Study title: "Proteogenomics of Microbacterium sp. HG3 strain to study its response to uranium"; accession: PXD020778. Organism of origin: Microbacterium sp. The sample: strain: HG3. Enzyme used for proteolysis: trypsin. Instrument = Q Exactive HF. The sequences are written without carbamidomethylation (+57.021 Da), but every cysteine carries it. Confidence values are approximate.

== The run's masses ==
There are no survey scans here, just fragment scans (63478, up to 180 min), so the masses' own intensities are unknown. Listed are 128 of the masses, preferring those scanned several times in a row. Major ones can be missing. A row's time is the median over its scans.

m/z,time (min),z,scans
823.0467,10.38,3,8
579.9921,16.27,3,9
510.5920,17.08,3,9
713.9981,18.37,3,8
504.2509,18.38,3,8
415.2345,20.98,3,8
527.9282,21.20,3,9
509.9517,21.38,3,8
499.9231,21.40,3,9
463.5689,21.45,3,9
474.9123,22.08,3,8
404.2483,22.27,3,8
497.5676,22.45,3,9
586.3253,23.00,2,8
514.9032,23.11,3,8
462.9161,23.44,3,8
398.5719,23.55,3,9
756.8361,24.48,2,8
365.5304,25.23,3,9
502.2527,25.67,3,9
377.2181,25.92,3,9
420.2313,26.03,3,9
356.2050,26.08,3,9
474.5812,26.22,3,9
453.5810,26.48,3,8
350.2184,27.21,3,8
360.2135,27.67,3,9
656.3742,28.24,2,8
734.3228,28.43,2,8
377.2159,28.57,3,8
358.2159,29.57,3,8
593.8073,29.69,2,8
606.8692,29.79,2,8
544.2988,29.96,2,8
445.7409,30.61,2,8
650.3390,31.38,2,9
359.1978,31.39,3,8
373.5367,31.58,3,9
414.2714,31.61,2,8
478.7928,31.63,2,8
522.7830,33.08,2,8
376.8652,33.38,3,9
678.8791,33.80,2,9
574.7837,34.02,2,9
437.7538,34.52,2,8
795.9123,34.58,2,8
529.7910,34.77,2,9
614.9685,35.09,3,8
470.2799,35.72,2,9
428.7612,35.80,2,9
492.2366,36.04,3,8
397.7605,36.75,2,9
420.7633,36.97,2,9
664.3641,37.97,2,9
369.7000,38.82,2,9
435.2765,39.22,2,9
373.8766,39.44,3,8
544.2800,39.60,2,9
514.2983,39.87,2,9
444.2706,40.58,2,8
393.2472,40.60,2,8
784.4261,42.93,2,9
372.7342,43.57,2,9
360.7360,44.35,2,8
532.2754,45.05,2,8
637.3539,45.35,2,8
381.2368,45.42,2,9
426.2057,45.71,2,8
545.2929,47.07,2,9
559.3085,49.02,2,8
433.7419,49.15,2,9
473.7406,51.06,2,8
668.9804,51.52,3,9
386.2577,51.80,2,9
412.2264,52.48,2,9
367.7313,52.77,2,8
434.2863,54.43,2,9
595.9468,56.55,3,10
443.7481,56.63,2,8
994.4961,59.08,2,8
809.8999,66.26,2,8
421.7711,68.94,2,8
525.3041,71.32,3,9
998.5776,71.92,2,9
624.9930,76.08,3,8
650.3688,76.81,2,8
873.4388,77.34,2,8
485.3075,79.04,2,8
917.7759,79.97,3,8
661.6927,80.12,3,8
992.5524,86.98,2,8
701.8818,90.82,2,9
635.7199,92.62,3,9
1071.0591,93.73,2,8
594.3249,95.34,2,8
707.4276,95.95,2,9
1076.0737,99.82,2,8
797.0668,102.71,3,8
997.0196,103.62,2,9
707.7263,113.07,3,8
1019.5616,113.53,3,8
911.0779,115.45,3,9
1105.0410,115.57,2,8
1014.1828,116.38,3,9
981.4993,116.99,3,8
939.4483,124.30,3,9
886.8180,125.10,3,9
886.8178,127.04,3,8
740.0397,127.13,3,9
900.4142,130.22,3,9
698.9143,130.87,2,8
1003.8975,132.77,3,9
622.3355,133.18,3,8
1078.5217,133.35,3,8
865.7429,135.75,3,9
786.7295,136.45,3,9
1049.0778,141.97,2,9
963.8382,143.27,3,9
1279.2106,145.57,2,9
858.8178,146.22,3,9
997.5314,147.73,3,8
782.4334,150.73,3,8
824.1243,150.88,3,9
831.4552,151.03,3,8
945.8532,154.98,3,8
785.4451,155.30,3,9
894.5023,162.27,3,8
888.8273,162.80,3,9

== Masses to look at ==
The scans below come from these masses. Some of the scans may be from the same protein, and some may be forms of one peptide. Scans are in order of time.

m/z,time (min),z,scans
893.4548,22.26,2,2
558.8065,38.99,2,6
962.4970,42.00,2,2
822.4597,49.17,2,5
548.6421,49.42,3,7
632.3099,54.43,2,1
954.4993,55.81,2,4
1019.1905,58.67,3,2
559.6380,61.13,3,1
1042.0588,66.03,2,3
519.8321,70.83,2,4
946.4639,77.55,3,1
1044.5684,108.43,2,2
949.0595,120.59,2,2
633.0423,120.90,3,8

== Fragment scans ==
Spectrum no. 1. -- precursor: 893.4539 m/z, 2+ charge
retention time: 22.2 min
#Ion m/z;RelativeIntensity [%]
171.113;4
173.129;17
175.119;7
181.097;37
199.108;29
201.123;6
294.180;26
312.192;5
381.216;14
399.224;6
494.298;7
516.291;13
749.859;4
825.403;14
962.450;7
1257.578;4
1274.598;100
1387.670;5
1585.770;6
Peptide candidates:
  SIPTLPSGAHGHDNNIR 99%
Ions assigned:
175.119: y1+
516.291: y4+
825.403: y7+
962.450: y8+
1274.598: y12+
1387.670: y13+
1585.770: y15+
201.123: b2+
399.224: b4+
749.859: b15++
1257.578: y12-NH3+
381.216: b4-H2O+
494.298: b5-H2O+
173.129: a2+
171.113: int(PT-CO)
181.097: int(PT-H2O)
199.108: int(PT)
294.180: int(IPT-H2O)
312.192: int(IPT)

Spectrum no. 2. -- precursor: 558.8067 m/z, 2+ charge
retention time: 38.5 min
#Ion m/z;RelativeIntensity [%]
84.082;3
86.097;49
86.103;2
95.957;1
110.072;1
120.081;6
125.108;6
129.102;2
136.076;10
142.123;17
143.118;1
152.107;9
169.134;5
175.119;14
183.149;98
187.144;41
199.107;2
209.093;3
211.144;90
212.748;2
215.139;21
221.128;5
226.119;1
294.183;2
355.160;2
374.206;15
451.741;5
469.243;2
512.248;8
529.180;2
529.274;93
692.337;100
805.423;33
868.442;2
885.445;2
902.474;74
Peptide candidates:
  LTPLYPQER 99%
Ions assigned:
175.119: y1+
529.274: y4+
692.337: y5+
805.423: y6+
902.474: y7+
451.741: y7++
215.139: b2+
512.248: y4-NH3+
885.445: y7-NH3+
294.183: b3-H2O+
187.144: a2+
183.149: int(PL-CO)
199.107: int(TP)
211.144: int(PL)
226.119: int(PQ)
355.160: int(PQE)
374.206: int(PLY)
86.097: immonium L/I
136.076: immonium Y

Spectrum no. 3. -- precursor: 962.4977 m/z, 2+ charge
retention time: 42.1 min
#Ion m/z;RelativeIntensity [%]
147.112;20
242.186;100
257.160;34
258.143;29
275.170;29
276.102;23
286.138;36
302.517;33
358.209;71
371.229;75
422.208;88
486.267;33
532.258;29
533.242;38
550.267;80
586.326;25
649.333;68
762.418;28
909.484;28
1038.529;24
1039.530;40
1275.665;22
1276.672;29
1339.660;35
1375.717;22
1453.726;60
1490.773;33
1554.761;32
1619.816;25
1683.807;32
Peptide candidates:
  LKETNSNVEFLVQM[Oxidation]QK 99%
Ions assigned:
147.112: y1+
275.170: y2+
422.208: y3+
550.267: y4+
649.333: y5+
762.418: y6+
909.484: y7+
1038.529: y8+
242.186: b2+
371.229: b3+
586.326: b5+
1275.665: b11+
257.160: y2-H2O+
258.143: y2-NH3+
358.209: y3-CH4SO+
486.267: y4-CH4SO+
532.258: y4-H2O+
533.242: y4-NH3+
276.102: int(QM[Oxidation])
1276.672: b11+ 13C

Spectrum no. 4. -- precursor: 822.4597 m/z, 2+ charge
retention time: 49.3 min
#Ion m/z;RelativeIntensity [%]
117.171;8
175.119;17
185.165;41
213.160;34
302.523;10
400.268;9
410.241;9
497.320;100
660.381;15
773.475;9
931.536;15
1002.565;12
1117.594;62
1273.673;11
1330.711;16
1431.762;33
Peptide candidates:
  VLTGGVDASALYPPKR 99%
Ions assigned:
175.119: y1+
400.268: y3+
497.320: y4+
660.381: y5+
773.475: y6+
931.536: y8+
1002.565: y9+
1117.594: y10+
1273.673: y12+
1330.711: y13+
1431.762: y14+
213.160: b2+
410.241: b5-H2O+
185.165: a2+

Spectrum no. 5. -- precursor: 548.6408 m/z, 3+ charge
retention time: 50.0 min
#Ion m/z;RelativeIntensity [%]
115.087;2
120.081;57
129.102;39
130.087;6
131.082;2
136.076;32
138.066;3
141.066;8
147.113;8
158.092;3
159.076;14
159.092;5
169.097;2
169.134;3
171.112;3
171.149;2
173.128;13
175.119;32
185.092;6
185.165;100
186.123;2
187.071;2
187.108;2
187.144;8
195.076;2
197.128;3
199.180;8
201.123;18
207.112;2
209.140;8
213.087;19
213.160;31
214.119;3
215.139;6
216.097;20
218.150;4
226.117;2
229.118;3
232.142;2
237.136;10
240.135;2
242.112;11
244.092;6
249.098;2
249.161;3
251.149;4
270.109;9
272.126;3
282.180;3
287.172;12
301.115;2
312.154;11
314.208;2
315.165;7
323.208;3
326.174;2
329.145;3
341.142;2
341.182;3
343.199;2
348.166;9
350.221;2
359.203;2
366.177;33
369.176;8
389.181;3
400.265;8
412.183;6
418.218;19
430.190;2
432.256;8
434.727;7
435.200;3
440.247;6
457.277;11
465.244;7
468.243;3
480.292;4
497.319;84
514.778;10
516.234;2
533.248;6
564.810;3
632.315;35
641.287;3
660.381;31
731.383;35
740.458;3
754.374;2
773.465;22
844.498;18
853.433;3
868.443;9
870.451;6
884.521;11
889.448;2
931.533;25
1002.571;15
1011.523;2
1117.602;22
The same neutral mass as scan 4, at another charge. The peaks in common include that scan's y1+, y3+, y4+, y5+, y6+, y8+, y9+ and y10+.
Peptide candidates:
  VLTGGVDASALYPPKR 99%
Ions assigned:
175.119: y1+
400.265: y3+
497.319: y4+
249.161: y4++
660.381: y5+
773.465: y6+
844.498: y7+
931.533: y8+
1002.571: y9+
1117.602: y10+
213.160: b2+
314.208: b3+
158.092: y1-NH3+
480.292: y4-NH3+
853.433: b10-H2O+
185.165: a2+
131.082: int(TG-CO)
141.066: int(TG-H2O)
159.076: int(TG)
187.071: int(DA)
187.144: int(LT-CO)
197.128: int(LT-H2O)
214.119: int(GGV)
215.139: int(LT)
216.097: int(TGG)
272.126: int(GVD)
315.165: int(TGGV)
323.208: int(PPK)
329.145: int(GGVD)
343.199: int(ASAL)
136.076: immonium Y

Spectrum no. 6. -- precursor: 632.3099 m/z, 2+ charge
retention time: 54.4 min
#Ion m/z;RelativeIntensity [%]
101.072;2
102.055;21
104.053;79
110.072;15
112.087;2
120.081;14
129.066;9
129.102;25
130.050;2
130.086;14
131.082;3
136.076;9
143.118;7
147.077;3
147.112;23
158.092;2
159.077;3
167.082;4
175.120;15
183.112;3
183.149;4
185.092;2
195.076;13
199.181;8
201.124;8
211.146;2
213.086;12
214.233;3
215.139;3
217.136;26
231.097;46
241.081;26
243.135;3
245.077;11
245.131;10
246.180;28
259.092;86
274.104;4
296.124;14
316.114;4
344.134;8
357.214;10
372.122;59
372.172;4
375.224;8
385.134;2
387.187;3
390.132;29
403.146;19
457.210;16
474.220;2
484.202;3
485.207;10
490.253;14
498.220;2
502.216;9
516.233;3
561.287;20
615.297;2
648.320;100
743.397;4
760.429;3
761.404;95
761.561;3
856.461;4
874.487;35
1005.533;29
Peptide candidates:
  EEMLLSADEVK 99%
Ions assigned:
147.112: y1+
246.180: y2+
375.224: y3+
490.253: y4+
561.287: y5+
648.320: y6+
761.404: y7+
874.487: y8+
1005.533: y9+
259.092: b2+
390.132: b3+
129.102: y1-H2O+
130.086: y1-NH3+
357.214: y3-H2O+
743.397: y7-H2O+
241.081: b2-H2O+
372.122: b3-H2O+
485.207: b4-H2O+
102.055: a1+
231.097: a2+
131.082: int(SA-CO)
159.077: int(SA)
183.112: int(LS-H2O)
201.124: int(LS)
217.136: int(ML-CO)
245.077: int(DE)
245.131: int(ML)
274.104: int(SAD)
316.114: int(ADE)
387.187: int(LSAD)
403.146: int(SADE)
104.053: immonium M

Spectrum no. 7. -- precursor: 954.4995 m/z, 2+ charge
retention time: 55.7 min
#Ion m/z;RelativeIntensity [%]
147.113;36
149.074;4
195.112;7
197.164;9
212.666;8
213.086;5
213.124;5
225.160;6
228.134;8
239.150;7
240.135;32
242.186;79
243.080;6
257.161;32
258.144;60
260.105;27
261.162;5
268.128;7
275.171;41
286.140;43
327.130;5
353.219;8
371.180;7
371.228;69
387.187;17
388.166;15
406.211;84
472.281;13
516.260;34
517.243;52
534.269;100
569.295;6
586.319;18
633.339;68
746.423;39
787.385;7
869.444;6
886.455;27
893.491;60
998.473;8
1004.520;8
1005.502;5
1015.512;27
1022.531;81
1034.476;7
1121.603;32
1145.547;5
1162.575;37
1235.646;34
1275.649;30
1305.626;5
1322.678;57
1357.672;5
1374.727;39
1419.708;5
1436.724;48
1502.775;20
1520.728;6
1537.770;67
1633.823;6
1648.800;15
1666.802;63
Relative to scan 3, the neutral mass is about 16.00 Da lighter. Recurring here: scan 3's b2+, b3+, b5+, b11+, y1+ and y2+. Moved by the same mass: that scan's y3+ to 406.211, y4+ to 534.269, y5+ to 633.339, y6+ to 746.423, y7+ to 893.491.
Peptide candidates:
  LKETNSNVEFLVQMQK 99%
Ions assigned:
147.113: y1+
275.171: y2+
406.211: y3+
534.269: y4+
633.339: y5+
746.423: y6+
893.491: y7+
1022.531: y8+
1121.603: y9+
1235.646: y10+
1322.678: y11+
1436.724: y12+
1537.770: y13+
1666.802: y14+
242.186: b2+
371.228: b3+
472.281: b4+
586.319: b5+
886.455: b8+
1015.512: b9+
1162.575: b10+
1275.649: b11+
1374.727: b12+
1502.775: b13+
1633.823: b14+
257.161: y2-H2O+
258.144: y2-NH3+
516.260: y4-H2O+
517.243: y4-NH3+
1004.520: y8-H2O+
1005.502: y8-NH3+
1648.800: y14-H2O+
225.160: b2-NH3+
353.219: b3-H2O+
569.295: b5-NH3+
869.444: b8-NH3+
998.473: b9-NH3+
1145.547: b10-NH3+
228.134: int(VQ)
260.105: int(QM)
261.162: int(FL)
388.166: int(QMQ)

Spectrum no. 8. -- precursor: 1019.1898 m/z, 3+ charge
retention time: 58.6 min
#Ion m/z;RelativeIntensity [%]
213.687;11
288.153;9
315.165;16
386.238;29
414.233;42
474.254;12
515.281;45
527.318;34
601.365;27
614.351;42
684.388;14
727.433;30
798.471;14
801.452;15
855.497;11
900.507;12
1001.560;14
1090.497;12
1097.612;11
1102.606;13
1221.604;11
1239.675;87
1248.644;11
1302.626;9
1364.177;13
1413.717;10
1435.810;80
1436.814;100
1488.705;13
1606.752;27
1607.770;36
Peptide candidates:
  TVKGEVIASTFDRPAEDHTTVAELAIER 90%
Ions assigned:
601.365: y5+
801.452: y7+
900.507: y8+
1001.560: y9+
1102.606: y10+
1239.675: y11+
1221.604: y22++
1364.177: y25++
386.238: b4+
515.281: b5+
614.351: b6+
727.433: b7+
798.471: b8+
1248.644: b12+
315.165: int(KGE)
414.233: int(VKGE)

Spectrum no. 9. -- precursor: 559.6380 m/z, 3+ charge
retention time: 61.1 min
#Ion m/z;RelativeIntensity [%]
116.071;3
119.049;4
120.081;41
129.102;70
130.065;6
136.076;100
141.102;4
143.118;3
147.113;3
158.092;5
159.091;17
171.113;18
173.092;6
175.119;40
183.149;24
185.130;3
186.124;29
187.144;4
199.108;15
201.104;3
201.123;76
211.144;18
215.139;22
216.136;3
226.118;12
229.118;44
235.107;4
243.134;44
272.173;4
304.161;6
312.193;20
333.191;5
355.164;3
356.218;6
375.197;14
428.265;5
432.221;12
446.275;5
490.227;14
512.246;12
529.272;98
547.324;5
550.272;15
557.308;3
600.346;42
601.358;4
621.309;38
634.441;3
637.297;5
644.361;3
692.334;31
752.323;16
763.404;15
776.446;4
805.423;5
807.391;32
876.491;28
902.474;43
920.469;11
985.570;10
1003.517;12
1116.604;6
Compared with scan 2, this peptide measures about 560.29 Da heavier. The peaks in common include scan 2's y1+, y4+, y5+, y6+ and y7+.
Peptide candidates:
  VEFGKLTPLYPQER 99%
Ions assigned:
175.119: y1+
304.161: y2+
432.221: y3+
529.272: y4+
692.334: y5+
805.423: y6+
902.474: y7+
1003.517: y8+
1116.604: y9+
229.118: b2+
985.570: b9+
158.092: y1-NH3+
512.246: y4-NH3+
201.123: a2+
171.113: int(TP-CO)
183.149: int(PL-CO)
186.124: int(GK)
187.144: int(LT-CO)
199.108: int(TP)
211.144: int(PL)
215.139: int(LT)
226.118: int(PQ)
312.193: int(LTP)
333.191: int(FGK)
355.164: int(PQE)
446.275: int(FGKL)
120.081: immonium F
136.076: immonium Y

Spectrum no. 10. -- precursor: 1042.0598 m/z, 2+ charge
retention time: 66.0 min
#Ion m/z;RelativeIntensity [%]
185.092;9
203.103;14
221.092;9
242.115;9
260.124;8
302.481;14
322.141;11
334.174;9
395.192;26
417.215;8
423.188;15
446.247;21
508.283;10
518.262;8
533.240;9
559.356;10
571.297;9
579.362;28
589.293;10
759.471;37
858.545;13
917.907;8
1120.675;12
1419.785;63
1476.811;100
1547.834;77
Peptide candidates:
  TTGYLAGPSDVYVSLGQVKK 99%
Ions assigned:
559.356: y5+
759.471: y7+
858.545: y8+
1120.675: y10+
1419.785: y13+
1476.811: y14+
1547.834: y15+
203.103: b2+
260.124: b3+
423.188: b4+
185.092: b2-H2O+
242.115: b3-H2O+
518.262: b5-H2O+
589.293: b6-H2O+
395.192: a4+
221.092: int(GY)
322.141: int(TGY)
334.174: int(GYL)

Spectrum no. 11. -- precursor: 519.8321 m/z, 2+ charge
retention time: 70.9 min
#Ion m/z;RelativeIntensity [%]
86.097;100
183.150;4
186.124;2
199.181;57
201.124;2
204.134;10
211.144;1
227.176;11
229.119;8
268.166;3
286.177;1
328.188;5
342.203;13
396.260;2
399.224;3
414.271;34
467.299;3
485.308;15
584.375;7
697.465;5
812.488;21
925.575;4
Peptide candidates:
  IIDLVAPIGK 99%
Ions assigned:
204.134: y2+
414.271: y4+
485.308: y5+
584.375: y6+
697.465: y7+
812.488: y8+
925.575: y9+
227.176: b2+
342.203: b3+
186.124: y2-H2O+
396.260: y4-H2O+
199.181: a2+
183.150: int(PI-CO)
201.124: int(ID-CO)
211.144: int(PI)
229.119: int(ID)
268.166: int(VAP)
328.188: int(DLV)
399.224: int(DLVA)
86.097: immonium L/I

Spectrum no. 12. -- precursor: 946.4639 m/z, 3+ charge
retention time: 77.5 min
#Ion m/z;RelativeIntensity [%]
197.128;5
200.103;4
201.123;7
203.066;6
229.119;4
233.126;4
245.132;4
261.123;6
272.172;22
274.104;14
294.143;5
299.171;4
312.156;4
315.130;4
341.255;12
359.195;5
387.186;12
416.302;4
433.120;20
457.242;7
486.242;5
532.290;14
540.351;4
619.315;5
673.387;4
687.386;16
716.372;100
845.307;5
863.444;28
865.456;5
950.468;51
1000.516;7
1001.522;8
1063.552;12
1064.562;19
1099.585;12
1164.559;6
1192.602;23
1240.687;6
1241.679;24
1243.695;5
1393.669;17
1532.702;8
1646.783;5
Peptide candidates:
  KLVAQM[Oxidation]PSEVSDDDIEISFPSPYPR via the M+1 peak 99%
Ions assigned:
272.172: y2+
532.290: y4+
619.315: y5+
716.372: y6+
863.444: y7+
950.468: y8+
1063.552: y9+
1192.602: y10+
341.255: b3+
540.351: b5+
687.386: b6+
1000.516: b9+
1099.585: b10+
200.103: int(AQ)
201.123: int(IS)
203.066: int(SD)
229.119: int(EV)
233.126: int(PY-CO)
261.123: int(PY)
299.171: int(VAQ)
433.120: int(SDDD)
1001.522: b9+ 13C
1064.562: y9+ 13C

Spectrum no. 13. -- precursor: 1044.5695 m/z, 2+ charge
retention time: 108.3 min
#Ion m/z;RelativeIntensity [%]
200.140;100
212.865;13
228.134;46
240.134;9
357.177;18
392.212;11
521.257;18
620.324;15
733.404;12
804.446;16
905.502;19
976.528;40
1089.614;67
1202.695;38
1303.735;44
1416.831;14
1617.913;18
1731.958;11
Peptide candidates:
  NIENGGSLTILATALVETGSK 90%
Ions assigned:
392.212: y4+
521.257: y5+
620.324: y6+
733.404: y7+
804.446: y8+
905.502: y9+
976.528: y10+
1089.614: y11+
1202.695: y12+
1303.735: y13+
1416.831: y14+
1617.913: y17+
1731.958: y18+
228.134: b2+
357.177: b3+
200.140: a2+

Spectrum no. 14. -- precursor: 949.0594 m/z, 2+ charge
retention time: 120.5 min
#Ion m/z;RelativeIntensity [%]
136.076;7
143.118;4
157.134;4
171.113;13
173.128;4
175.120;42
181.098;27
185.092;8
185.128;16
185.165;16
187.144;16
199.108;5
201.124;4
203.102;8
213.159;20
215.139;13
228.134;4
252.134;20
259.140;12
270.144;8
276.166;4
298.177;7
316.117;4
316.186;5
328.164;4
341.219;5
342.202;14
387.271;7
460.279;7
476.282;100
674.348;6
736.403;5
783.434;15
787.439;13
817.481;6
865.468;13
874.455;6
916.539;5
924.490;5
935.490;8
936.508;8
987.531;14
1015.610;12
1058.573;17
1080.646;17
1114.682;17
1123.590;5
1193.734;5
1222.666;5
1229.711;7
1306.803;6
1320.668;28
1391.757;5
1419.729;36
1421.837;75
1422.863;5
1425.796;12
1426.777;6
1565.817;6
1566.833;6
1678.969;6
Peptide candidates:
  LVELGRDVVVLLDSITR 99%
Ions assigned:
175.120: y1+
276.166: y2+
476.282: y4+
817.481: y7+
916.539: y8+
1015.610: y9+
1114.682: y10+
1229.711: y11+
213.159: b2+
342.202: b3+
783.434: b7+
1080.646: b10+
1193.734: b11+
1306.803: b12+
1421.837: b13+
259.140: y2-NH3+
1425.796: y13-NH3+
865.468: b8-NH3+
185.165: a2+
143.118: int(LG-CO)
171.113: int(LG)
173.128: int(SI-CO)
187.144: int(IT-CO)
201.124: int(SI)
215.139: int(IT)
Likely co-fragmented peptide: IAVWEILHNDEVPTAVAIDEAVELAK, charge 3, m/z 949.17; its peaks: b2+ 185.128, y4+ 460.279, y8+ 874.455, y9+ 987.531, y10+ 1058.573, b12+ 1419.729, y14+ 1426.777

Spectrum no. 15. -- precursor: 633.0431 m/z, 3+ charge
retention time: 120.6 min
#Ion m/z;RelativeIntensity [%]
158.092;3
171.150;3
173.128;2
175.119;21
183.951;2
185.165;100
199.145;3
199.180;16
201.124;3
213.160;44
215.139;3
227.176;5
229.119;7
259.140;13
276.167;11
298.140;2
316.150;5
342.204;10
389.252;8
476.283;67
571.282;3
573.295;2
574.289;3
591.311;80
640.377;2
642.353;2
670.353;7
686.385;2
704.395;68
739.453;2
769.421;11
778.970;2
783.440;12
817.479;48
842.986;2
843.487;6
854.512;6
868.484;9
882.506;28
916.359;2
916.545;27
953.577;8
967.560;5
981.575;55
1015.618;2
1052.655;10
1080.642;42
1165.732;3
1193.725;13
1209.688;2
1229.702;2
The same neutral mass as scan 14, in a different charge state and at about the same time. Shared peaks include that scan's b11+, y1+, y2+, y4+, y7+, y8+, y9+ and y11+.
Peptide candidates:
  LVELGRDVVVLLDSITR 99%
Ions assigned:
175.119: y1+
276.167: y2+
389.252: y3+
476.283: y4+
591.311: y5+
704.395: y6+
817.479: y7+
916.545: y8+
1015.618: y9+
1229.702: y11+
842.986: y15++
213.160: b2+
342.204: b3+
783.440: b7+
882.506: b8+
981.575: b9+
1080.642: b10+
1193.725: b11+
158.092: y1-NH3+
259.140: y2-NH3+
573.295: y5-H2O+
574.289: y5-NH3+
686.385: y6-H2O+
185.165: a2+
854.512: a8+
953.577: a9+
1052.655: a10+
1165.732: a11+
171.150: int(VV-CO)
173.128: int(SI-CO)
199.145: int(VV)
199.180: int(LL-CO)
201.124: int(SI)
215.139: int(IT)
227.176: int(LL)
229.119: int(VE)
298.140: int(LDS-H2O)
316.150: int(LDS)

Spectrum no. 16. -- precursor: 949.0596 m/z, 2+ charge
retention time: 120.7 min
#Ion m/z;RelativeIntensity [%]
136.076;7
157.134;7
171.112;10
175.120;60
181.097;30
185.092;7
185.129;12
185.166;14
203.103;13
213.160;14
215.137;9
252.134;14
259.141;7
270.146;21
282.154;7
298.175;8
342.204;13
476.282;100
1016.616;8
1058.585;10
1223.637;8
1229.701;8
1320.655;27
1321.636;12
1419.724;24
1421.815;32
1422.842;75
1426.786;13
The same precursor as scan 14 and at about the same time. Shared peaks include that scan's b2+, b3+, b13+, y1+, y4+ and y11+.
Peptide candidates:
  LVELGRDVVVLLDSITR 90%
Ions assigned:
175.120: y1+
476.282: y4+
1229.701: y11+
213.160: b2+
342.204: b3+
1421.815: b13+
259.141: y2-NH3+
185.166: a2+
171.112: int(LG)
215.137: int(IT)

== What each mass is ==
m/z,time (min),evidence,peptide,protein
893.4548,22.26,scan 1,SIPTLPSGAHGHDNNIR,rho
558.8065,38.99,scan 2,LTPLYPQER,rho
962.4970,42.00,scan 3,LKETNSNVEFLVQM[Oxidation]QK,rho
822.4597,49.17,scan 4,VLTGGVDASALYPPKR,rho
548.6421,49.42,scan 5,VLTGGVDASALYPPKR,rho
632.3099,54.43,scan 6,EEMLLSADEVK,rho
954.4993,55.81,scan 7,LKETNSNVEFLVQMQK,rho
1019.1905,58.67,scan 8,TVKGEVIASTFDRPAEDHTTVAELAIER,rho
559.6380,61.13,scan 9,VEFGKLTPLYPQER,rho
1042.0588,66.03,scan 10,TTGYLAGPSDVYVSLGQVKK,rho
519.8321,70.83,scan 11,IIDLVAPIGK,rho
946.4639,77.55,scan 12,KLVAQM[Oxidation]PSEVSDDDIEISFPSPYPR via the M+1 peak,-
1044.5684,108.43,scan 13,NIENGGSLTILATALVETGSK,rho
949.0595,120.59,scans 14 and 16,LVELGRDVVVLLDSITR,rho
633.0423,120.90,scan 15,LVELGRDVVVLLDSITR,rho

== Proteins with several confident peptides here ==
- Scans 1, 2, 3, 4, 5, 6, 7, 8, 9, 10, 11, 13, 14, 15 and 16: 11 peptides of Transcription termination factor Rho (rho, A0A4Y4B8I8, Microbacterium maritypicum). These scans cover residues 268-287, 335-348, 362-371, 423-450, 454-470, 485-500, 507-527, 569-579 and 604-636 of its 636 residues.